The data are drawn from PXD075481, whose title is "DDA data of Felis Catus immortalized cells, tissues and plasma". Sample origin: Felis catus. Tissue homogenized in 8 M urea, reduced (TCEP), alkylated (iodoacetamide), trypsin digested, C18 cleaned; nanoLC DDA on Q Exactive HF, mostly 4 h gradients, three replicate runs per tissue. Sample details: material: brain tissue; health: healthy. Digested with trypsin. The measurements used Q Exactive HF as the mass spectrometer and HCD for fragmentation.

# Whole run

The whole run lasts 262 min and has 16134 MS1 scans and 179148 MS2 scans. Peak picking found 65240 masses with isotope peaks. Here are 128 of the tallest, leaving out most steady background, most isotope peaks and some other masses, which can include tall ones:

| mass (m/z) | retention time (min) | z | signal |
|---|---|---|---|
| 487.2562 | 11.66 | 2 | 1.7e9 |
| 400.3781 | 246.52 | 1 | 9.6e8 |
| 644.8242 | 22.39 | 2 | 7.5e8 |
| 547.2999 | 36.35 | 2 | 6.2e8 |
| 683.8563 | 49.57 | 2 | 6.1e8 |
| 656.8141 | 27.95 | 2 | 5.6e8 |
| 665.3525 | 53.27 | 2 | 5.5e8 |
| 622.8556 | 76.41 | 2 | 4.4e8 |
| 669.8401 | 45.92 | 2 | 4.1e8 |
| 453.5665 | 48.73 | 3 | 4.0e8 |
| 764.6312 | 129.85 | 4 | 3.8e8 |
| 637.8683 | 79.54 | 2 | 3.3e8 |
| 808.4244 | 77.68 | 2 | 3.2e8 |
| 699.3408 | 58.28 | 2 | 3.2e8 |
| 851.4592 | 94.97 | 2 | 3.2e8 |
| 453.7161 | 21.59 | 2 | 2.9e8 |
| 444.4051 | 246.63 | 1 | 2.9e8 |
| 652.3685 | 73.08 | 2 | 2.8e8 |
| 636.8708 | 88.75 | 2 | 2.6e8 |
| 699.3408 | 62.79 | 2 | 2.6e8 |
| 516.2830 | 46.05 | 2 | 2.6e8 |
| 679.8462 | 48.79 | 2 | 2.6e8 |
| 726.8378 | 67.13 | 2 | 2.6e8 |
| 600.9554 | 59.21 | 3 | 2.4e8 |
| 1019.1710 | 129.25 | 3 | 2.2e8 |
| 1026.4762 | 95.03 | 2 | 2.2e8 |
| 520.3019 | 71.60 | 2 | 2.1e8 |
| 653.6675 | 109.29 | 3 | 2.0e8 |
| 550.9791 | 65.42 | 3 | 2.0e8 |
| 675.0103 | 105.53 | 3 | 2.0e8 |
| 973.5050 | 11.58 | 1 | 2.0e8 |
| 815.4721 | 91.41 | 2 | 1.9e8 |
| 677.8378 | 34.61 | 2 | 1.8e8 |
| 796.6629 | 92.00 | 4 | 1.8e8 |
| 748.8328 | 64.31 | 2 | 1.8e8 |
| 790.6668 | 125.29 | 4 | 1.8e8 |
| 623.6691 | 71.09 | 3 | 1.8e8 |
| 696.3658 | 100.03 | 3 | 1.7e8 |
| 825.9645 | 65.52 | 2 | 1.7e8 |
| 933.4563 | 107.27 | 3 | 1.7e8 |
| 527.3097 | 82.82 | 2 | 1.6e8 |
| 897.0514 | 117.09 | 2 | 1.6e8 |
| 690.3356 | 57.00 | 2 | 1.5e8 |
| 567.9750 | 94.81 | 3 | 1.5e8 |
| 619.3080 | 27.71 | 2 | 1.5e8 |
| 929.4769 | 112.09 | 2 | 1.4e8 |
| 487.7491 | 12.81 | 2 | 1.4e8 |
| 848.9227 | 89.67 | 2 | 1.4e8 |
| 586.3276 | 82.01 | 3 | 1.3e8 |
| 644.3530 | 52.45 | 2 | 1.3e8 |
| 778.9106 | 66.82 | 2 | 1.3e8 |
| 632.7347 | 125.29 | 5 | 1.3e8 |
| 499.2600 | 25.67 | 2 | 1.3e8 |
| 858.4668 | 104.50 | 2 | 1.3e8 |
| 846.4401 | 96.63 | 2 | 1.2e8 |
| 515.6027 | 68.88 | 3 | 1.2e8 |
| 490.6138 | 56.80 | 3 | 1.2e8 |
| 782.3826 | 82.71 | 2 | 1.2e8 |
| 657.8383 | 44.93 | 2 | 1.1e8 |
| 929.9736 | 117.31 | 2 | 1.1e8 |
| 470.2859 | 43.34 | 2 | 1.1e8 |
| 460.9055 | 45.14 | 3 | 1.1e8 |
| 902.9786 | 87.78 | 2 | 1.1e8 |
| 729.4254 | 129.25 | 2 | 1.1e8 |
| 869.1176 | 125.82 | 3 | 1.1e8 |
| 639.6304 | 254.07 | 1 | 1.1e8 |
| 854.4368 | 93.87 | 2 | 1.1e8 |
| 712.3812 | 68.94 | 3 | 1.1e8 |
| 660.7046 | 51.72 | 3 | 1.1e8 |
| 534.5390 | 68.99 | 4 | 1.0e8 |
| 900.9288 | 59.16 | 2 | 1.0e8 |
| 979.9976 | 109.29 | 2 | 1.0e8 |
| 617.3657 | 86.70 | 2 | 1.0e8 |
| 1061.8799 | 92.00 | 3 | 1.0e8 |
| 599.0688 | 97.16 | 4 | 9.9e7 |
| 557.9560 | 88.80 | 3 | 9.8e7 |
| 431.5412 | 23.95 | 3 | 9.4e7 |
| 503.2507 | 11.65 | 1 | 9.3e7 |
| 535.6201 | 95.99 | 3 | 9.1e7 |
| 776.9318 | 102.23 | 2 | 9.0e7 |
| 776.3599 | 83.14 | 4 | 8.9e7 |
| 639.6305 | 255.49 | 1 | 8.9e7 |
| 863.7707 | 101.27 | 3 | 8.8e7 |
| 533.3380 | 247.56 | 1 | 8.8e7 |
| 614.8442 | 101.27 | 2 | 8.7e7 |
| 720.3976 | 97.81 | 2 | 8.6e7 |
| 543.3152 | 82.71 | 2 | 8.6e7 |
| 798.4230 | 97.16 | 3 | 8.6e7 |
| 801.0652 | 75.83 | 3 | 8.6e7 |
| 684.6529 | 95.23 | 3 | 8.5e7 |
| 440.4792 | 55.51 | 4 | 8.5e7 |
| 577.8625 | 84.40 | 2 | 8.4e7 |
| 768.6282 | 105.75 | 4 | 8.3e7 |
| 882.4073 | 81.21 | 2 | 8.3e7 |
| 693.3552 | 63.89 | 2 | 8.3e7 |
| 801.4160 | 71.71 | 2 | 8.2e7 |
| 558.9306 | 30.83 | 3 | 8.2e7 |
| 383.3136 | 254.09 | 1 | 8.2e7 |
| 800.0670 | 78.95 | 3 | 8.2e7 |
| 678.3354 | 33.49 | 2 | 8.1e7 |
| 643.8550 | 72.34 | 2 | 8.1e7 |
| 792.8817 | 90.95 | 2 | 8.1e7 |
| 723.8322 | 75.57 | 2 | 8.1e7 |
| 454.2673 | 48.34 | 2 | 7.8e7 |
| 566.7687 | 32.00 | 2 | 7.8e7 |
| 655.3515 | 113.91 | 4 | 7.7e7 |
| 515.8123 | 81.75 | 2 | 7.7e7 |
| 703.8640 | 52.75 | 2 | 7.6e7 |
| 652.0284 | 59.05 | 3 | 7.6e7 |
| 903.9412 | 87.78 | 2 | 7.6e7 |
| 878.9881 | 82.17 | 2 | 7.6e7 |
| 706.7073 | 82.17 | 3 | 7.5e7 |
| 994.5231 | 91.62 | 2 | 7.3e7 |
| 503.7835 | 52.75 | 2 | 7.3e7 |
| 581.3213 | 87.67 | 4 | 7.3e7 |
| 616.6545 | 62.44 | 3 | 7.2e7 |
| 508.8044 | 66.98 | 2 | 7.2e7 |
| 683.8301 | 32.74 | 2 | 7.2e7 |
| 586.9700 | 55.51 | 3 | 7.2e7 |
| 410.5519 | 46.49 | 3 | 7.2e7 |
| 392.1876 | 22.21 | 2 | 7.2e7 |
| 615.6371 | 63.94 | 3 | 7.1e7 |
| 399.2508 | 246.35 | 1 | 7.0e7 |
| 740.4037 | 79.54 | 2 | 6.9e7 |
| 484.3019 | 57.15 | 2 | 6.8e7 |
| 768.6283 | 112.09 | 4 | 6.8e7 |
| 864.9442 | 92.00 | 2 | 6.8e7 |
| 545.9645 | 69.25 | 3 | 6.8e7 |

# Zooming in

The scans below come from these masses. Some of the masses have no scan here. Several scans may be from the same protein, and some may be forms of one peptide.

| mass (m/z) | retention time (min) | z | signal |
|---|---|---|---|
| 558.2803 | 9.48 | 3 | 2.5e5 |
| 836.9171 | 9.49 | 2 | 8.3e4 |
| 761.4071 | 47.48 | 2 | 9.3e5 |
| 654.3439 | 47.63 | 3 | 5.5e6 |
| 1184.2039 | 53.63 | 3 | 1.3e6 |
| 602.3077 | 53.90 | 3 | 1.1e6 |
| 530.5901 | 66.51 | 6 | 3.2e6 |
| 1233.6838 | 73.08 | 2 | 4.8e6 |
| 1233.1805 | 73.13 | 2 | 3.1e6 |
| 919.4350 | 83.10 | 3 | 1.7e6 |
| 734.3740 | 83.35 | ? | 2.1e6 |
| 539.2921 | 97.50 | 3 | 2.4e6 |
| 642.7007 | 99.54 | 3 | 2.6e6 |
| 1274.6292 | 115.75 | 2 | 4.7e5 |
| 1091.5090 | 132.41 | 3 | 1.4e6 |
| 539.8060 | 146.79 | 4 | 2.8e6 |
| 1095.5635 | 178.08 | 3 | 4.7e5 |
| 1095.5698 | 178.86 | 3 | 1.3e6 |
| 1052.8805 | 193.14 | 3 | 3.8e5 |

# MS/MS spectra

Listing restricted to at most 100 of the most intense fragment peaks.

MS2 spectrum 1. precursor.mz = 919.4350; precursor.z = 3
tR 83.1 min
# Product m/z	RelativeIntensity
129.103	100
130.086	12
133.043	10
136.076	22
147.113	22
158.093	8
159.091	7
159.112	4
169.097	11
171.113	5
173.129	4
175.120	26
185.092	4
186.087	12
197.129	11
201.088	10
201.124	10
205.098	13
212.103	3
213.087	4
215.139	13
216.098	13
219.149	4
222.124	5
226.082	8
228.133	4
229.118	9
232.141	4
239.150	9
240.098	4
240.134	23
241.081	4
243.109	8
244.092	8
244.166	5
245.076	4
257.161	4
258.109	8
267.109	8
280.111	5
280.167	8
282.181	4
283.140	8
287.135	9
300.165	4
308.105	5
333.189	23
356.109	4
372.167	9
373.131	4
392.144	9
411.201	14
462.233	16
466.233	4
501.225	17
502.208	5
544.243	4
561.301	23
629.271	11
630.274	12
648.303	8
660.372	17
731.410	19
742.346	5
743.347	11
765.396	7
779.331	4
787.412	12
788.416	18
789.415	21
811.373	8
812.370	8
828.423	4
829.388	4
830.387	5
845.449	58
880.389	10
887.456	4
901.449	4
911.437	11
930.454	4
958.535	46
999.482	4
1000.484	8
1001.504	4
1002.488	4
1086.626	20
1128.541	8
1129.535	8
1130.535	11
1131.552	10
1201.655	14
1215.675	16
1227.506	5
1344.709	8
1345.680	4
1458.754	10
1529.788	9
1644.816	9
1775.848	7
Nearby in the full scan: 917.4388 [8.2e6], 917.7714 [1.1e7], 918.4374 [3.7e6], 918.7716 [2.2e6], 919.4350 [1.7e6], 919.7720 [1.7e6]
Best match: KQEDFMTTMDANEEKINAVVETGR
Confidence: 0.99
Close rivals: n/a
Annotated peaks: 175.120 [y1] | 232.141 [y2] | 333.189 [y3] | 462.233 [y4] | 561.301 [y5] | 660.372 [y6] | 731.410 [y7] | 845.449 [y8] | 958.535 [y9] | 1086.626 [y10] | 1215.675 [y11] | 1344.709 [y12] | 1458.754 [y13] | 1529.788 [y14] | 765.396 [y14(2+)] | 1644.816 [y15] | 1775.848 [y16] | 1128.541 [y20(2+)] | 257.161 [b2] | 501.225 [b4] | 648.303 [b5] | 779.331 [b6] | 880.389 [b7] | 1227.506 [b10] | 158.093 [y1-NH3] | 828.423 [y8-NH3] | 930.454 [y17-NH3(2+)] | 239.150 [b2-H2O] | 240.134 [b2-NH3] | 185.092 [b3-NH3(2+)] | 392.144 [internal-EDF]

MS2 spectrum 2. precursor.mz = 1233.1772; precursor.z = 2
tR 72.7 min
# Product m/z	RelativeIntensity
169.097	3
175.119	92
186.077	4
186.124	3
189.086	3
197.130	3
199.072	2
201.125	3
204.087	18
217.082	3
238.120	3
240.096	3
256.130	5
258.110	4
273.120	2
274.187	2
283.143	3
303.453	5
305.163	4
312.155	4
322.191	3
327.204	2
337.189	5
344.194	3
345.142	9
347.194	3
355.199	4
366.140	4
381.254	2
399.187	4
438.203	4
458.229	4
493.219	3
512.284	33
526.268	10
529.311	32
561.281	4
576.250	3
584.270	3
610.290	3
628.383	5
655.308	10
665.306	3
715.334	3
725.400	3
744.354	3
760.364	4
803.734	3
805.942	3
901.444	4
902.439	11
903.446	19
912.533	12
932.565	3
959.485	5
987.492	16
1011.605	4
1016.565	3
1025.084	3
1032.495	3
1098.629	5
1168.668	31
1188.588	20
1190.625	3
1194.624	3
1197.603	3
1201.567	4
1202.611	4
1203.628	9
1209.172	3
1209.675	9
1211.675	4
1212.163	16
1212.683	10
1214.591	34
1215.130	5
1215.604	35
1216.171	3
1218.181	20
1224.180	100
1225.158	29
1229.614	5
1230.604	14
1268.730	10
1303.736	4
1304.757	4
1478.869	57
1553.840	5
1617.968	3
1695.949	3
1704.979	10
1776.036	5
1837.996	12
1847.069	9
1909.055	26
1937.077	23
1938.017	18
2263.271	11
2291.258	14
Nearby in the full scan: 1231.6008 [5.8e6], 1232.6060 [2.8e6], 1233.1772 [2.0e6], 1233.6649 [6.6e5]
Best match: ESLSGQAASRPLVASVGLNVPASVR
Confidence: 0.99
Close rivals: n/a
Annotated peaks: 175.119 [y1] | 274.187 [y2] | 529.311 [y5] | 628.383 [y6] | 912.533 [y9] | 1011.605 [y10] | 1098.629 [y11] | 1268.730 [y13] | 1478.869 [y15] | 1025.084 [y21(2+)] | 1168.668 [y24(2+)] | 217.082 [b2] | 744.354 [b8] | 987.492 [b10] | 1197.603 [b12] | 1553.840 [b16] | 805.942 [b17(2+)] | 1837.996 [b19] | 1937.077 [b20] | 2291.258 [b24] | 344.194 [y3-NH3] | 512.284 [y5-NH3] | 725.400 [y7-NH3] | 1617.968 [y16-NH3] | 1704.979 [y17-NH3] | 1776.036 [y18-NH3] | 1847.069 [y19-NH3] | 1016.565 [y21-NH3(2+)] | 199.072 [b2-H2O] | 312.155 [b3-H2O] | 399.187 [b4-H2O] | 584.270 [b6-H2O] | 655.308 [b7-H2O] | 189.086 [a2] | 1909.055 [a20] | 1224.180 [prec-H2O(2+)] | 169.097 [internal-PA] | 197.130 [internal-VP] | 201.125 [internal-SL] | 238.120 [internal-PAS-H2O] | 256.130 [internal-PAS] | 273.120 [internal-SGQ] | 327.204 [internal-LNV] | 355.199 [internal-VPAS] | 381.254 [internal-PLVA]

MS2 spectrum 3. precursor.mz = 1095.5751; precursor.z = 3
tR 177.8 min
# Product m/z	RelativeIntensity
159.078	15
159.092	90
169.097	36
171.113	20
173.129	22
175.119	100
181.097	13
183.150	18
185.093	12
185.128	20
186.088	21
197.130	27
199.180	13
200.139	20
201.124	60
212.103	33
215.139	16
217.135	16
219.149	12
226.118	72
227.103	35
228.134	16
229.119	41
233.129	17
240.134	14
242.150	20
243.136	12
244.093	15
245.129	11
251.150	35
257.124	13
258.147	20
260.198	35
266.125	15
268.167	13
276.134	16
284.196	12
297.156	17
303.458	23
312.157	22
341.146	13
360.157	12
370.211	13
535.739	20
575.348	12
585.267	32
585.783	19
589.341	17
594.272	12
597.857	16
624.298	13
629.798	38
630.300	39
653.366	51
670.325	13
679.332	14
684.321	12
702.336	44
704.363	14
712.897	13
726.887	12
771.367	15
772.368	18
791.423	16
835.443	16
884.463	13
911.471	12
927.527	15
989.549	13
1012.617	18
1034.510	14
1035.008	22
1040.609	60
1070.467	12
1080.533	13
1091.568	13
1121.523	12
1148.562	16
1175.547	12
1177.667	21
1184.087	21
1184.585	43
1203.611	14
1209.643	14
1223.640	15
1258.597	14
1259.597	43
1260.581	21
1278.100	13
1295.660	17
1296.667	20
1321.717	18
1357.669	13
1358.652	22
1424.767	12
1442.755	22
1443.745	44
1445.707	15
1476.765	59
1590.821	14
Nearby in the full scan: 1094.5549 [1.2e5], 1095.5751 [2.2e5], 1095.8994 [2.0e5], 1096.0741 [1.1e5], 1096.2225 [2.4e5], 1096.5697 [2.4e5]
Best match: KRLEEASLLHQFQADADDIDAWMLDILK
Confidence: 0.90
Close rivals: n/a
Annotated peaks: 260.198 [y2] | 989.549 [y8] | 927.527 [b8] | 1040.609 [b9] | 1177.667 [b10] | 589.341 [b10(2+)] | 653.366 [b11(2+)] | 1034.510 [b18(2+)] | 1148.562 [b20(2+)] | 1184.087 [b21(2+)] | 1012.617 [a9] | 159.092 [W immonium] | 1035.008 [b18(2+) 13C] | 1184.585 [b21(2+) 13C]

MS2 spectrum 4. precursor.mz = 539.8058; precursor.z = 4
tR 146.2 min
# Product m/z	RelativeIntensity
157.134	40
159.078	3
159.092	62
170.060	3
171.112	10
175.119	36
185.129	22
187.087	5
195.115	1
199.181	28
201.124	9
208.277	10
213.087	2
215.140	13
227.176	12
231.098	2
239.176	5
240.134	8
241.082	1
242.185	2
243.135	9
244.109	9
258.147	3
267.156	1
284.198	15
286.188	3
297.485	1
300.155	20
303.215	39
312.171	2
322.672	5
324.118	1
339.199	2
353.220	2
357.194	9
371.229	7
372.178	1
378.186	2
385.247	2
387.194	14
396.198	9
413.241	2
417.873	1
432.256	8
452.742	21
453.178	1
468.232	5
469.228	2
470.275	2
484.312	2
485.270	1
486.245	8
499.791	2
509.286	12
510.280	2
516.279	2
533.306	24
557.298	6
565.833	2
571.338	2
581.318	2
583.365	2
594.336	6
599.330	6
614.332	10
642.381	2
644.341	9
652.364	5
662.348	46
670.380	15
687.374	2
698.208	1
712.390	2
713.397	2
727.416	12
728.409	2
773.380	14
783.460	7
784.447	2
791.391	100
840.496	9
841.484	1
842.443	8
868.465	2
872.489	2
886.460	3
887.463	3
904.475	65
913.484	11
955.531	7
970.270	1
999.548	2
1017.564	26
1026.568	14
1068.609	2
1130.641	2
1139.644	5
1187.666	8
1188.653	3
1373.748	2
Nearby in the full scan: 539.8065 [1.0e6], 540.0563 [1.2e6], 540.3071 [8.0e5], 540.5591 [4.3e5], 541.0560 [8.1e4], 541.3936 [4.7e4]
Best match: LADLKELWGLLIEETEKR
Confidence: 0.99
Close rivals: n/a
Annotated peaks: 175.119 [y1] | 303.215 [y2] | 432.256 [y3] | 533.306 [y4] | 267.156 [y4(2+)] | 662.348 [y5] | 791.391 [y6] | 396.198 [y6(2+)] | 904.475 [y7] | 452.742 [y7(2+)] | 1017.564 [y8] | 509.286 [y8(2+)] | 1130.641 [y9] | 565.833 [y9(2+)] | 1187.666 [y10] | 594.336 [y10(2+)] | 1373.748 [y11] | 687.374 [y11(2+)] | 872.489 [y14(2+)] | 185.129 [b2] | 300.155 [b3] | 413.241 [b4] | 670.380 [b6] | 783.460 [b7] | 485.270 [b8(2+)] | 1026.568 [b9] | 1139.644 [b10] | 286.188 [y2-NH3] | 516.279 [y4-NH3] | 258.147 [y4-H2O(2+)] | 644.341 [y5-H2O] | 322.672 [y5-H2O(2+)] | 773.380 [y6-H2O] | 387.194 [y6-H2O(2+)] | 886.460 [y7-H2O] | 999.548 [y8-H2O] | 652.364 [b6-H2O] | 157.134 [a2] | 385.247 [a4] | 642.381 [a6] | 171.112 [internal-GL] | 199.181 [internal-LL-CO] | 213.087 [internal-ET-H2O] | 215.140 [internal-EL-CO] | 227.176 [internal-LL] | 231.098 [internal-ET] | 242.185 [internal-LK] | 243.135 [internal-EL] | 244.109 [internal-WG] | 284.198 [internal-GLL] | 353.220 [internal-LKE-H2O] | 357.194 [internal-LWG] | 371.229 [internal-LKE] | 372.178 [internal-IEE] | 470.275 [internal-LWGL] | 484.312 [internal-LKEL] | 159.092 [W immonium] | 887.463 [y7-H2O 13C]

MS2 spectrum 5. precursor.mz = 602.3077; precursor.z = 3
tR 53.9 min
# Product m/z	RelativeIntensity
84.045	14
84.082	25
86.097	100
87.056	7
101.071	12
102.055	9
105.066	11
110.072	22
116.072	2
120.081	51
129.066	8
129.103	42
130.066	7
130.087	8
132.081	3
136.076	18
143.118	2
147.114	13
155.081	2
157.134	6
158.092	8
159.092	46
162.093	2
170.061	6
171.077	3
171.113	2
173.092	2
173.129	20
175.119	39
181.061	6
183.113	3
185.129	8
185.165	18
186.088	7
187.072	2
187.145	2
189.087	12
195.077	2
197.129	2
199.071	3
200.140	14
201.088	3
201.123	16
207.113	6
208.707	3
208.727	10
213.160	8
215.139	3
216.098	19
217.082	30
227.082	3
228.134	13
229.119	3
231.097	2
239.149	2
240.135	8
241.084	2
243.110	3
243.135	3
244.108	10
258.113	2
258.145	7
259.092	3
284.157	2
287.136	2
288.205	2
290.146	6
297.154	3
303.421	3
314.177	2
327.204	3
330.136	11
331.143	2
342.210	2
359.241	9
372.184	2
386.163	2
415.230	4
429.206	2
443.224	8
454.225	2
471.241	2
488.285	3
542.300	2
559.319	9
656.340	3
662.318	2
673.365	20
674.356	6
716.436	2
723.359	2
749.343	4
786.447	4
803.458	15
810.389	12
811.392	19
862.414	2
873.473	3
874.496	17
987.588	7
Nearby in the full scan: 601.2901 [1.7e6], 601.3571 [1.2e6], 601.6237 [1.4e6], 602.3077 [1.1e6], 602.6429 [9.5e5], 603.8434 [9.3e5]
Best match: SQNIVTDSSSLNAEAIR
Confidence: 0.99
Close rivals: n/a
Annotated peaks: 175.119 [y1] | 288.205 [y2] | 359.241 [y3] | 488.285 [y4] | 559.319 [y5] | 673.365 [y6] | 786.447 [y7] | 873.473 [y8] | 216.098 [b2] | 330.136 [b3] | 443.224 [b4] | 542.300 [b5] | 158.092 [y1-NH3] | 342.210 [y3-NH3] | 656.340 [y6-NH3] | 199.071 [b2-NH3] | 415.230 [a4] | 327.204 [internal-NIV] | 84.045 [E-H2O immonium] | 86.097 [L/I immonium] | 87.056 [N immonium] | 101.071 [Q immonium] | 102.055 [E immonium]

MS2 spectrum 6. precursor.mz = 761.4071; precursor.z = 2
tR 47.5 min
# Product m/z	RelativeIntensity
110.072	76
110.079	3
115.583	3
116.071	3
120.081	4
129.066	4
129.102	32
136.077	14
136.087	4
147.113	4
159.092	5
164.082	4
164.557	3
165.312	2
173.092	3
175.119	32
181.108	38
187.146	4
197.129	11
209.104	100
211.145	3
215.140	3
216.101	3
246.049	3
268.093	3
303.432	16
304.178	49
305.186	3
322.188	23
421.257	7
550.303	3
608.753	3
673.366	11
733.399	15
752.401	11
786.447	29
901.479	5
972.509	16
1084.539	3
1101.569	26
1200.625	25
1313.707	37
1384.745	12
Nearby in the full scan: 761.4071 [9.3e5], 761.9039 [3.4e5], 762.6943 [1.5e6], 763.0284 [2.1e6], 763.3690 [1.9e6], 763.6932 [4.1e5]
Best match: HALVEADIGIQAER
Confidence: 0.99
Close rivals: n/a
Annotated peaks: 175.119 [y1] | 673.366 [y6] | 786.447 [y7] | 901.479 [y8] | 972.509 [y9] | 1200.625 [y11] | 1313.707 [y12] | 1384.745 [y13] | 209.104 [b2] | 322.188 [b3] | 421.257 [b4] | 550.303 [b5] | 1084.539 [y10-NH3] | 304.178 [b3-H2O] | 181.108 [a2] | 752.401 [prec-H2O(2+)] | 110.072 [H immonium]

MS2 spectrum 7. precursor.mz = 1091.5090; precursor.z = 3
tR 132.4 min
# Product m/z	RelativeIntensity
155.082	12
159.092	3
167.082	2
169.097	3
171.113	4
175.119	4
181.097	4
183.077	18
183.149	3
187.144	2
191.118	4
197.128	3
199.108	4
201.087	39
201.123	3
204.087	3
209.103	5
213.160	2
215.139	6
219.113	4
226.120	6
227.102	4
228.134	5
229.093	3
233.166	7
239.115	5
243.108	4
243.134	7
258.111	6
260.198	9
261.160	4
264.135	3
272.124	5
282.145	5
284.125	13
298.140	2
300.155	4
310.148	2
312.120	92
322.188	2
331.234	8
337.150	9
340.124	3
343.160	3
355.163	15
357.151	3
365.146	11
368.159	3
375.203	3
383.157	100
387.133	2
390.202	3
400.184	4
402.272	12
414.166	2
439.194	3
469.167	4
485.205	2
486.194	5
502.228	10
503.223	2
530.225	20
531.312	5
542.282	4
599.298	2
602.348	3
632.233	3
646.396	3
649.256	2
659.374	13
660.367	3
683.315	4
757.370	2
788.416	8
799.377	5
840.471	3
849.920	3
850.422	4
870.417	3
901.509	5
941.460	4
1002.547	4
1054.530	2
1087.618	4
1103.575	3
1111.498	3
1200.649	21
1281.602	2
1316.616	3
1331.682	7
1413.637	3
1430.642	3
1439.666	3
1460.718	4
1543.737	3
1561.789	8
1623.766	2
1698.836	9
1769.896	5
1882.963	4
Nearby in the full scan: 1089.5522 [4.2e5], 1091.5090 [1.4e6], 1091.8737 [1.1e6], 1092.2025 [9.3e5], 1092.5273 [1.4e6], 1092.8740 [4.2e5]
Best match: [-17.0265]-QAEAFLNNQEYVLAHTEMPTTLEGAEAAIK
Confidence: 0.90
Close rivals: n/a
Annotated peaks: 260.198 [y2] | 331.234 [y3] | 402.272 [y4] | 531.312 [y5] | 602.348 [y6] | 659.374 [y7] | 788.416 [y8] | 901.509 [y9] | 1002.547 [y10] | 1200.649 [y12] | 1331.682 [y13] | 1561.789 [y15] | 1698.836 [y16] | 849.920 [y16(2+)] | 1882.963 [y18] | 183.077 [b2] | 312.120 [b3] | 383.157 [b4] | 530.225 [b5] | 365.146 [b4-H2O] | 155.082 [a2] | 284.125 [a3] | 355.163 [a4] | 502.228 [a5] | 171.113 [internal-PT-CO] | 181.097 [internal-PT-H2O] | 187.144 [internal-TL-CO] | 191.118 [internal-AF-CO] | 197.128 [internal-TL-H2O] | 199.108 [internal-PT] | 201.087 [internal-AE] | 209.103 [internal-AH] | 213.160 [internal-VL] | 215.139 [internal-TL] | 219.113 [internal-AF] | 228.134 [internal-LN] | 229.093 [internal-NN] | 233.166 [internal-FL-CO] | 239.115 [internal-HT] | 243.108 [internal-NQ] | 243.134 [internal-LE] | 258.111 [internal-QE] | 261.160 [internal-FL] | 272.124 [internal-AEA] | 282.145 [internal-PTT-H2O] | 300.155 [internal-PTT] | 322.188 [internal-LAH] | 343.160 [internal-AEAA] | 357.151 [internal-NNQ] | 368.159 [internal-HTE] | 375.203 [internal-FLN] | 439.194 [internal-AHTE] | 486.194 [internal-NNQE] | 542.282 [internal-PTTLE] | 850.422 [y16(2+) 13C]

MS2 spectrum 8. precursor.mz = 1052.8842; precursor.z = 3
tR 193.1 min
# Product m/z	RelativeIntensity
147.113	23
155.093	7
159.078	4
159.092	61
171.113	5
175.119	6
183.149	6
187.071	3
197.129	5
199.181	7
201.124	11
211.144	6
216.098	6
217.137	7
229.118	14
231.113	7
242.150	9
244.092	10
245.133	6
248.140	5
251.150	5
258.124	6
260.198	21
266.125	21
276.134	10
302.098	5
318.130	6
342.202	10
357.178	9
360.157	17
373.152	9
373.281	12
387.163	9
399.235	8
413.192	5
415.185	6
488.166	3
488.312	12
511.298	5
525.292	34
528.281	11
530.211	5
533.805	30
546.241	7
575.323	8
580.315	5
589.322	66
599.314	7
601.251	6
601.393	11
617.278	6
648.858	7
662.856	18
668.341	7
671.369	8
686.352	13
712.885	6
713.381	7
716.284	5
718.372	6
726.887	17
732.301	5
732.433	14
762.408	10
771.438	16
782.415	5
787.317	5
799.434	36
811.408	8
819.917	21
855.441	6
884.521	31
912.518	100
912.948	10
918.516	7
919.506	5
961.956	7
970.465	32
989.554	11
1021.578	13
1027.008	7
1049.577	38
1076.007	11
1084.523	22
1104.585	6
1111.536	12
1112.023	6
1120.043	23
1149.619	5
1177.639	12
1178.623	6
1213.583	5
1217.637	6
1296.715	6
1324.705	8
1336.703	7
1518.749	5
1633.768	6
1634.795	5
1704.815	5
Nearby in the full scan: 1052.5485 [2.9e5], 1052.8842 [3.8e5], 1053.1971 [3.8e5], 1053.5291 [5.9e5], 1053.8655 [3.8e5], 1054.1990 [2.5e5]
Compared with scan 3, the neutral mass is about 128.07 Da lighter. The peaks in common include scan 3's y2 and y8. Shifted by that mass, divided by the ion's charge: that scan's b9 to 912.518 (b8 here), b10 to 1049.577 (b9 here), b10(2+) to 525.292 (b9(2+) here), b11(2+) to 589.322 (b10(2+) here), b18(2+) to 970.465 (b17(2+) here).
Best match: RLEEASLLHQFQADADDIDAWMLDILK
Confidence: 0.90
Close rivals: n/a
Annotated peaks: 147.113 [y1] | 260.198 [y2] | 373.281 [y3] | 488.312 [y4] | 601.393 [y5] | 732.433 [y6] | 918.516 [y7] | 989.554 [y8] | 1104.585 [y9] | 1518.749 [y13] | 1633.768 [y14] | 1704.815 [y15] | 399.235 [b3] | 528.281 [b4] | 599.314 [b5] | 686.352 [b6] | 799.434 [b7] | 912.518 [b8] | 1049.577 [b9] | 525.292 [b9(2+)] | 1177.639 [b10] | 589.322 [b10(2+)] | 1324.705 [b11] | 662.856 [b11(2+)] | 726.887 [b12(2+)] | 762.408 [b13(2+)] | 819.917 [b14(2+)] | 855.441 [b15(2+)] | 912.948 [b16(2+)] | 970.465 [b17(2+)] | 1027.008 [b18(2+)] | 1084.523 [b19(2+)] | 1120.043 [b20(2+)] | 668.341 [b6-H2O] | 782.415 [b7-NH3] | 580.315 [b10-H2O(2+)] | 718.372 [b12-NH3(2+)] | 811.408 [b14-NH3(2+)] | 961.956 [b17-NH3(2+)] | 1076.007 [b19-NH3(2+)] | 1111.536 [b20-NH3(2+)] | 771.438 [a7] | 884.521 [a8] | 1021.578 [a9] | 1296.715 [a11] | 159.078 [internal-AS] | 187.071 [internal-AD] | 201.124 [internal-SL] | 217.137 [internal-ML-CO] | 229.118 [internal-DI] | 245.133 [internal-ML] | 248.140 [internal-QF-CO] | 251.150 [internal-LH] | 258.124 [internal-AW] | 266.125 [internal-HQ] | 276.134 [internal-QF] | 302.098 [internal-DAD] | 318.130 [internal-WM] | 342.202 [internal-LDI] | 360.157 [internal-MLD] | 373.152 [internal-DAW] | 413.192 [internal-HQF] | 415.185 [internal-ADDI] | 546.241 [internal-WMLD] | 159.092 [W immonium]

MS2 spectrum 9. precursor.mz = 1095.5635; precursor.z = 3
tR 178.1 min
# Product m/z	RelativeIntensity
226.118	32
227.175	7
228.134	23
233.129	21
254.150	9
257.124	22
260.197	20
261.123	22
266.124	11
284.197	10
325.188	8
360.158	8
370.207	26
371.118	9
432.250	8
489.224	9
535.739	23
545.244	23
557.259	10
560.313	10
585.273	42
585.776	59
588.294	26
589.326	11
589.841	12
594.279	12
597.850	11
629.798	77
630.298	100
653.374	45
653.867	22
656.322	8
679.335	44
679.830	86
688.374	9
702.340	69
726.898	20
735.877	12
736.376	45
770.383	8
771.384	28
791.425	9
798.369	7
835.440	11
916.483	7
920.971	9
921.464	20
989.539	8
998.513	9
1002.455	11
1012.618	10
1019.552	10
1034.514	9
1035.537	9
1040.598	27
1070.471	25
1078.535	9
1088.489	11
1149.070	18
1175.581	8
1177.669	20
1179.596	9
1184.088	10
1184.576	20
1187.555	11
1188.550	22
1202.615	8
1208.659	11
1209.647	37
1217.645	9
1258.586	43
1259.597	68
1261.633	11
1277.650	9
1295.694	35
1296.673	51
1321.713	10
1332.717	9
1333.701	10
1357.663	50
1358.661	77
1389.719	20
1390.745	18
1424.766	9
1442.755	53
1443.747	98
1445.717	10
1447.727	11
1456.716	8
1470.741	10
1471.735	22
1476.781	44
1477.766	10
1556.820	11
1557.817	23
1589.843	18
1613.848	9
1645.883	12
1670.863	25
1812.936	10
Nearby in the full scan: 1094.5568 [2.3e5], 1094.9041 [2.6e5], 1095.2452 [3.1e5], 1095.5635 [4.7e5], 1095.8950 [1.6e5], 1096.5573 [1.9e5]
The same precursor as scan 3 and at about the same time. The peaks in common include scan 3's b9, b10, b10(2+), b11(2+), b18(2+), b21(2+), y2 and y8.
Best match: KRLEEASLLHQFQADADDIDAWMLDILK
Confidence: 0.90
Close rivals: n/a
Annotated peaks: 260.197 [y2] | 989.539 [y8] | 1217.645 [y10] | 1447.727 [y12] | 1179.596 [y20(2+)] | 1040.598 [b9] | 1177.669 [b10] | 589.326 [b10(2+)] | 653.374 [b11(2+)] | 726.898 [b12(2+)] | 1034.514 [b18(2+)] | 1184.088 [b21(2+)] | 1456.716 [b25(2+)] | 1175.581 [b21-NH3(2+)] | 1012.618 [a9]

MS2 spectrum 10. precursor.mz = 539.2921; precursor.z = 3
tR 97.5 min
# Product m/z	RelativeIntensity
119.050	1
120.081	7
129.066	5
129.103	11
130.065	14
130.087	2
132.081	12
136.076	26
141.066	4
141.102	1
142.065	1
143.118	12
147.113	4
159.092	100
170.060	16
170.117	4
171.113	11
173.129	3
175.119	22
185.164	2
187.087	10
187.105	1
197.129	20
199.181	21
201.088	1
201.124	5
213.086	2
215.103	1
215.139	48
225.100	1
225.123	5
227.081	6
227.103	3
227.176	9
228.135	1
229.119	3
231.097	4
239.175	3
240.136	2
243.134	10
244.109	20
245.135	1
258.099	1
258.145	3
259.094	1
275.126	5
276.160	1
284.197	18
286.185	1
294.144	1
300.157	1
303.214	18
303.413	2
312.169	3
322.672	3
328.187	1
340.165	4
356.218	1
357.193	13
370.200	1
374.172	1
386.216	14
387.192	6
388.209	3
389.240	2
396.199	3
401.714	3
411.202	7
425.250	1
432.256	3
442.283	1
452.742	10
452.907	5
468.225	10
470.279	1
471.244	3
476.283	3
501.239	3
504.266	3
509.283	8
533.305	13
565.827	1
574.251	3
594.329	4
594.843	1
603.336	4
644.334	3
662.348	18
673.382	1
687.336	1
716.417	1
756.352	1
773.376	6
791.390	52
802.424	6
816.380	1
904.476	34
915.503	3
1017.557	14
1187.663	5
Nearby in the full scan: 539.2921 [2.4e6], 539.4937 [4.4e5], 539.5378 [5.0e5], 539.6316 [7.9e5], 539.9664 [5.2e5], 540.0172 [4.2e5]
Relative to scan 4, the neutral mass is about 540.34 Da lighter. Recurring here: scan 4's y6(2+), y7, y7(2+), y8, y8(2+), y9(2+), y10 and y10(2+).
Best match: ELWGLLIEETEKR
Confidence: 0.99
Close rivals: n/a
Annotated peaks: 175.119 [y1] | 303.214 [y2] | 432.256 [y3] | 533.305 [y4] | 662.348 [y5] | 791.390 [y6] | 396.199 [y6(2+)] | 904.476 [y7] | 452.742 [y7(2+)] | 1017.557 [y8] | 509.283 [y8(2+)] | 565.827 [y9(2+)] | 1187.663 [y10] | 594.329 [y10(2+)] | 243.134 [b2] | 286.185 [y2-NH3] | 644.334 [y5-H2O] | 322.672 [y5-H2O(2+)] | 773.376 [y6-H2O] | 387.192 [y6-H2O(2+)] | 225.123 [b2-H2O] | 411.202 [b3-H2O] | 468.225 [b4-H2O] | 215.139 [a2] | 143.118 [internal-GL-CO] | 171.113 [internal-GL] | 199.181 [internal-LL-CO] | 213.086 [internal-ET-H2O] | 227.176 [internal-LL] | 231.097 [internal-ET] | 240.136 [internal-EK-H2O] | 244.109 [internal-WG] | 258.145 [internal-EK] | 259.094 [internal-EE] | 284.197 [internal-GLL] | 356.218 [internal-LIE] | 357.193 [internal-LWG] | 470.279 [internal-LWGL] | 159.092 [W immonium]

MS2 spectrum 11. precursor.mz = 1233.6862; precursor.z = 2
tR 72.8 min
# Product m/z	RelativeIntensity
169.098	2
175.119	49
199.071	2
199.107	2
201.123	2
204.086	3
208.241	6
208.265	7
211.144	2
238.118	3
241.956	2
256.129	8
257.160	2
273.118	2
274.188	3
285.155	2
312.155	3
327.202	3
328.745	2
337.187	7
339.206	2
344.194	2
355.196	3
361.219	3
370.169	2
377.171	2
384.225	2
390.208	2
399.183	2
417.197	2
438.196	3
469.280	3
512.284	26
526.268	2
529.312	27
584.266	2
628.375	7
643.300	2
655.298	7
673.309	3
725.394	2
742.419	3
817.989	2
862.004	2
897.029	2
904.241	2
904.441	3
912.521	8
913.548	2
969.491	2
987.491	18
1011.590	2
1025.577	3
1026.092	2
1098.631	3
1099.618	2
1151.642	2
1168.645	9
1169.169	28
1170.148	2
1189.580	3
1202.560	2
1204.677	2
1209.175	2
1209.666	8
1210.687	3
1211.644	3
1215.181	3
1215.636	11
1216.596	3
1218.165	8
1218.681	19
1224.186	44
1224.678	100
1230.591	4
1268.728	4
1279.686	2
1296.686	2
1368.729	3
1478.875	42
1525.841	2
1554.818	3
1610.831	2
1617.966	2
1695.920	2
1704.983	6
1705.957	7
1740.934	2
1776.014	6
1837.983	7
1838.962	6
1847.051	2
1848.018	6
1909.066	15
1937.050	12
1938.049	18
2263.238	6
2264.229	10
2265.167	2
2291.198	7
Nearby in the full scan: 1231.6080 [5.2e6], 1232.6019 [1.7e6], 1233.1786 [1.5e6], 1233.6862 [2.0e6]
Best match: ESLSGQAASRPLVASVGLNVPASVR at M+1
Confidence: 0.99
Close rivals: n/a
Annotated peaks: 175.119 [y1] | 274.188 [y2] | 361.219 [y3] | 529.312 [y5] | 628.375 [y6] | 742.419 [y7] | 912.521 [y9] | 1011.590 [y10] | 1098.631 [y11] | 1268.728 [y13] | 1478.875 [y15] | 817.989 [y16(2+)] | 897.029 [y18(2+)] | 1168.645 [y24(2+)] | 417.197 [b4] | 673.309 [b7] | 987.491 [b10] | 1296.686 [b13] | 1610.831 [b17] | 1837.983 [b19] | 1937.050 [b20] | 2291.198 [b24] | 257.160 [y2-NH3] | 344.194 [y3-NH3] | 512.284 [y5-NH3] | 725.394 [y7-NH3] | 1151.642 [y12-H2O] | 1617.966 [y16-NH3] | 1704.983 [y17-NH3] | 1776.014 [y18-NH3] | 1847.051 [y19-NH3] | 199.071 [b2-H2O] | 312.155 [b3-H2O] | 399.183 [b4-H2O] | 584.266 [b6-H2O] | 655.298 [b7-H2O] | 969.491 [b10-H2O] | 1279.686 [b13-NH3] | 1705.957 [b18-H2O] | 2263.238 [a24] | 1224.186 [prec-H2O(2+)] | 1224.678 [prec-NH3(2+)] | 169.098 [internal-PA] | 201.123 [internal-SL] | 211.144 [internal-PL] | 238.118 [internal-PAS-H2O] | 256.129 [internal-PAS] | 273.118 [internal-SGQ] | 285.155 [internal-GLN] | 327.202 [internal-LNV] | 355.196 [internal-VPAS] | 384.225 [internal-VGLN] | 1938.049 [b20 13C] | 2264.229 [a24 13C]

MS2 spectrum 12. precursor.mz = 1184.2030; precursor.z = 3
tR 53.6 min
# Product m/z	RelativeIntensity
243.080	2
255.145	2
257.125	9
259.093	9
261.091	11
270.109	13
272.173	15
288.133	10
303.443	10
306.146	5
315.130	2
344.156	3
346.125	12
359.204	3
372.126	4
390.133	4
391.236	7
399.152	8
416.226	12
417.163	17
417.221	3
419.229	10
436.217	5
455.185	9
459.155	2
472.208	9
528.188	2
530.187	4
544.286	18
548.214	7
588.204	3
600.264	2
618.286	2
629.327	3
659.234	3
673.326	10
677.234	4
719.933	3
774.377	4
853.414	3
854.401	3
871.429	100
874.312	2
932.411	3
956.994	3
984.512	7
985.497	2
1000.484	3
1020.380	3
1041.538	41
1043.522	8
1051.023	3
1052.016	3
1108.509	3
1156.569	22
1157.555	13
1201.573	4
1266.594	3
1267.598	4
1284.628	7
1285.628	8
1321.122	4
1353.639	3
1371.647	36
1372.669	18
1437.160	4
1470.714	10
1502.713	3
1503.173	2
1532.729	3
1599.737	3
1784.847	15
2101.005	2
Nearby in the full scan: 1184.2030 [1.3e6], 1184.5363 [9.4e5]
Best match: ASEEMESQQQWDTSKGEQVSQN[+0.9840]GLPTEQGSPR at M+1
Confidence: 0.90
Close rivals: n/a
Annotated peaks: 272.173 [y2] | 359.204 [y3] | 416.226 [y4] | 544.286 [y5] | 673.326 [y6] | 774.377 [y7] | 871.429 [y8] | 436.217 [y8(2+)] | 984.512 [y9] | 1041.538 [y10] | 1156.569 [y11] | 1284.628 [y12] | 1371.647 [y13] | 1470.714 [y14] | 1784.847 [y17] | 1000.484 [y19(2+)] | 2101.005 [y20] | 1051.023 [y20(2+)] | 1108.509 [y21(2+)] | 1201.573 [y22(2+)] | 1437.160 [y26(2+)] | 417.163 [b4] | 677.234 [b6] | 1020.380 [b9] | 255.145 [y2-NH3] | 853.414 [y8-H2O] | 854.401 [y8-NH3] | 1266.594 [y12-H2O] | 1267.598 [y12-NH3] | 1353.639 [y13-H2O] | 1321.122 [y24-NH3(2+)] | 270.109 [b3-H2O] | 399.152 [b4-H2O] | 530.187 [b5-H2O] | 659.234 [b6-H2O] | 874.312 [b8-H2O] | 243.080 [internal-EM-H2O] | 257.125 [internal-QQ] | 259.093 [internal-EE] | 261.091 [internal-EM] | 315.130 [internal-GEQ] | 344.156 [internal-SQQ] | 346.125 [internal-SEE] | 390.133 [internal-EEM] | 600.264 [internal-PTEQGS] | 1285.628 [y12 13C]

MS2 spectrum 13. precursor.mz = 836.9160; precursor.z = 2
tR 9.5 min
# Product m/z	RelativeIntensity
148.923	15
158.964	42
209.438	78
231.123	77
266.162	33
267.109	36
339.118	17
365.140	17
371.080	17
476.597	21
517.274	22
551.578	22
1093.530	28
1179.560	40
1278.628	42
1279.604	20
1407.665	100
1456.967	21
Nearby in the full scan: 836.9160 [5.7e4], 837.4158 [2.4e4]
Best match: KHEVSASTQSTPASSR
Confidence: 0.90
Close rivals: n/a
Annotated peaks: 517.274 [y5] | 1179.560 [y12] | 1278.628 [y13] | 1407.665 [y14] | 266.162 [b2]

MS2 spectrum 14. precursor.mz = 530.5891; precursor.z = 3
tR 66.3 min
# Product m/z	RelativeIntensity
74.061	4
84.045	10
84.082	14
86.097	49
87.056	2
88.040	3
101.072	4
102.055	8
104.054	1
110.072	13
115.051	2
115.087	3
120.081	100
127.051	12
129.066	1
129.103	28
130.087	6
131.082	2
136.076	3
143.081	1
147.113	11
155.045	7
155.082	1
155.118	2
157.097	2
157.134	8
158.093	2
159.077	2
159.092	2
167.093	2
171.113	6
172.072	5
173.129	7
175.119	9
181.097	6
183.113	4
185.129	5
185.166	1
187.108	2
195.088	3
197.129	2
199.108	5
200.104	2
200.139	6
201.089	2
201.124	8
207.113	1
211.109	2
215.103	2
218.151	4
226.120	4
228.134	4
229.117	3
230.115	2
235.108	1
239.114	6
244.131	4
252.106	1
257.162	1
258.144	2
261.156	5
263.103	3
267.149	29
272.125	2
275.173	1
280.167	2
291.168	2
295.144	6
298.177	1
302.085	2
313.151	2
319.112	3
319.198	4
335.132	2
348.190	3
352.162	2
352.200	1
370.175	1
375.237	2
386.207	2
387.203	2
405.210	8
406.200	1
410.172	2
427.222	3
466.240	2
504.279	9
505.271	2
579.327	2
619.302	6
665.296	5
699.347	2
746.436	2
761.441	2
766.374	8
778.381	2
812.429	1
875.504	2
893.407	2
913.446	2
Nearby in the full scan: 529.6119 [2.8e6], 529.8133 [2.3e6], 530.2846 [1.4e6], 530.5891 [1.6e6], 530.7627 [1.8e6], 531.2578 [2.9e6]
Best match: not identified
Seems to contain ions of: FFFDVGSNK/2 at m/z 530.76, with 147.113 [y1] | 261.156 [y2] | 295.144 [b2] | 348.190 [y3] | 405.210 [y4] | 504.279 [y5] | 619.302 [y6] | 766.374 [y7] | 913.446 [y8]

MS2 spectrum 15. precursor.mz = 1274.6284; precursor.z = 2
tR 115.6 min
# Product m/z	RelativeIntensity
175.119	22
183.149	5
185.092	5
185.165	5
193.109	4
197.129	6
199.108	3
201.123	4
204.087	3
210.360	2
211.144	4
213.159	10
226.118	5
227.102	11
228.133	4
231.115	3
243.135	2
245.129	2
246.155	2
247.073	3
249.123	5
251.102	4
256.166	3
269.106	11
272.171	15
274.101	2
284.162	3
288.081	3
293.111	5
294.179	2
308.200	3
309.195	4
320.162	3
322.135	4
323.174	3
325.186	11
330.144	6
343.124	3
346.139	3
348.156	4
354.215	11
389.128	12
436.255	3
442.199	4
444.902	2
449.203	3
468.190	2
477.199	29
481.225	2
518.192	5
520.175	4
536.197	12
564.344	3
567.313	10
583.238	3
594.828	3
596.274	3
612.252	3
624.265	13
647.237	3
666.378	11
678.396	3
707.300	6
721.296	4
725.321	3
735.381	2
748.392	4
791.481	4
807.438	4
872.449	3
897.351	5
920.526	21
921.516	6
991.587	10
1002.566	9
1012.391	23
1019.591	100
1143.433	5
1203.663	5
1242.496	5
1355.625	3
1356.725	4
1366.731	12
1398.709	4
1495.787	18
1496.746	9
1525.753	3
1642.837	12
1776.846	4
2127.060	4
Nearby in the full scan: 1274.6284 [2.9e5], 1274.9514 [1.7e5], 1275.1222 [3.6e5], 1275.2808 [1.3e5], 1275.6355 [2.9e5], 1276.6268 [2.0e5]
Best match: KGPAPLNLEVPSYEFTGDDMVIVG
Confidence: 0.90
Close rivals: n/a
Annotated peaks: 354.215 [b4] | 564.344 [b6] | 678.396 [b7] | 791.481 [b8] | 920.526 [b9] | 1019.591 [b10] | 1203.663 [b12] | 1366.731 [b13] | 1495.787 [b14] | 748.392 [b14(2+)] | 1642.837 [b15] | 872.449 [b16(2+)] | 1002.566 [b10-NH3] | 226.118 [internal-GPA] | 274.101 [internal-TGD] | 284.162 [internal-VPS] | 288.081 [internal-GDD] | 323.174 [internal-GPAP] | 325.186 [internal-PLN] | 330.144 [internal-PSY-H2O] | 348.156 [internal-PSY] | 389.128 [internal-TGDD] | 477.199 [internal-PSYE] | 567.313 [internal-PLNLE] | 624.265 [internal-PSYEF] | 666.378 [internal-PLNLEV]

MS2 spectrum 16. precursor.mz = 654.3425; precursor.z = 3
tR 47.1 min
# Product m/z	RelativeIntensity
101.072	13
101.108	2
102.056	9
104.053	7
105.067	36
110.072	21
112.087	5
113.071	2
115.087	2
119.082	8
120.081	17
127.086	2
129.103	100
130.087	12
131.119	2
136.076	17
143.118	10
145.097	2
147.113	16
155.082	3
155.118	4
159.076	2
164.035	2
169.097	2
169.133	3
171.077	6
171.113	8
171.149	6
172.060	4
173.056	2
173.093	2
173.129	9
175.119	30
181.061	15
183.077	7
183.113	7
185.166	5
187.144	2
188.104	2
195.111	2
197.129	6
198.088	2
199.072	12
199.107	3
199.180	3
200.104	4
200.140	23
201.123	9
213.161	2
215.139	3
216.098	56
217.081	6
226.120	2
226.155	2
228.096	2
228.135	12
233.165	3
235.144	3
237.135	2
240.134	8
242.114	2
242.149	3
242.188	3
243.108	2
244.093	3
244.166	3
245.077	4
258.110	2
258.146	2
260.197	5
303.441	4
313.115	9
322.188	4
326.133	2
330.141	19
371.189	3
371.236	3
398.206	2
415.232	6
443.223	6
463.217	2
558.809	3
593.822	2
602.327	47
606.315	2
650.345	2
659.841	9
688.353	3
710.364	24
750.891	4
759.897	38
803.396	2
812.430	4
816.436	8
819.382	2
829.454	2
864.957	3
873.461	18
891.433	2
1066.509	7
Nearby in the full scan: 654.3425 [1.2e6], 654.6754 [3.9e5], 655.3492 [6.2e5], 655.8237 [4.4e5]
Compared with scan 5, this peptide measures about 156.10 Da heavier. Shared peaks include that scan's b2, b3, b4 and y1. Shifted by that mass: that scan's y6 to 829.454 (y7 here).
Best match: SQNIVTDSSSLNAEAIRR
Confidence: 0.99
Close rivals: n/a
Annotated peaks: 175.119 [y1] | 829.454 [y7] | 415.232 [y7(2+)] | 558.809 [y10(2+)] | 602.327 [y11(2+)] | 659.841 [y12(2+)] | 710.364 [y13(2+)] | 759.897 [y14(2+)] | 816.436 [y15(2+)] | 873.461 [y16(2+)] | 216.098 [b2] | 330.141 [b3] | 443.223 [b4] | 812.430 [y7-NH3] | 750.891 [y14-H2O(2+)] | 864.957 [y16-NH3(2+)] | 198.088 [b2-H2O] | 199.072 [b2-NH3] | 313.115 [b3-NH3] | 188.104 [a2] | 101.072 [Q immonium] | 102.056 [E immonium] | 112.087 [R-NH3 immonium]

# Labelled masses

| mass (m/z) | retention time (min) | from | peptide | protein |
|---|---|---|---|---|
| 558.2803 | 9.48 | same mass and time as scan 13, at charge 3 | KHEVSASTQSTPASSR | SPTBN1 |
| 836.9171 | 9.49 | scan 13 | KHEVSASTQSTPASSR | SPTBN1 |
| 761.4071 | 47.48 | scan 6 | HALVEADIGIQAER | SPTBN1 |
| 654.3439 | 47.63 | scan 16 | SQNIVTDSSSLNAEAIRR | SPTBN1 |
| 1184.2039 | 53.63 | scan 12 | ASEEMESQQQWDTSKGEQVSQN[+0.9840]GLPTEQGSPR at M+1 | SPTBN1 |
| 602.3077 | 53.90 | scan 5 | SQNIVTDSSSLNAEAIR | SPTBN1 |
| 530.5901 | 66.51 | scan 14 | unassigned | - |
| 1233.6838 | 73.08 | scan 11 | ESLSGQAASRPLVASVGLNVPASVR at M+1 | UQCRFS1 |
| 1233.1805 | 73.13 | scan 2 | ESLSGQAASRPLVASVGLNVPASVR | UQCRFS1 |
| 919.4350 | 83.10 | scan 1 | KQEDFMTTMDANEEKINAVVETGR | SPTBN1 |
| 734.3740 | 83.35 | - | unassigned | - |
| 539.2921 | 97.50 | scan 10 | ELWGLLIEETEKR | SPTBN1 |
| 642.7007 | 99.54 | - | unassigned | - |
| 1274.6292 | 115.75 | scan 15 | KGPAPLNLEVPSYEFTGDDMVIVG | UQCRFS1 |
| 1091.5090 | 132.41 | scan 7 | [-17.0265]-QAEAFLNNQEYVLAHTEMPTTLEGAEAAIK | SPTBN1 |
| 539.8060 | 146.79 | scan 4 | LADLKELWGLLIEETEKR | SPTBN1 |
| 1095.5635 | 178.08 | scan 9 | KRLEEASLLHQFQADADDIDAWMLDILK | SPTBN1 |
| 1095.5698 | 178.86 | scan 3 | KRLEEASLLHQFQADADDIDAWMLDILK | SPTBN1 |
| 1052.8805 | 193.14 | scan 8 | RLEEASLLHQFQADADDIDAWMLDILK | SPTBN1 |

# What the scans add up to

- Scans 1, 3, 4, 5, 6, 7, 8, 9, 10, 12, 13 and 16: 11 peptides of Spectrin beta chain (SPTBN1, A0ABI7VRP5). These scans cover residues 557-570, 725-752, 1167-1220, 1535-1552, 1554-1571, 2096-2127 and 2297-2312 of its 2351 residues.
- Scans 2, 11 and 15: 2 peptides of Cytochrome b-c1 complex subunit Rieske, mitochondrial (UQCRFS1, A0ABI7W692). These scans cover residues 53-77 and 251-274 of its 274 residues.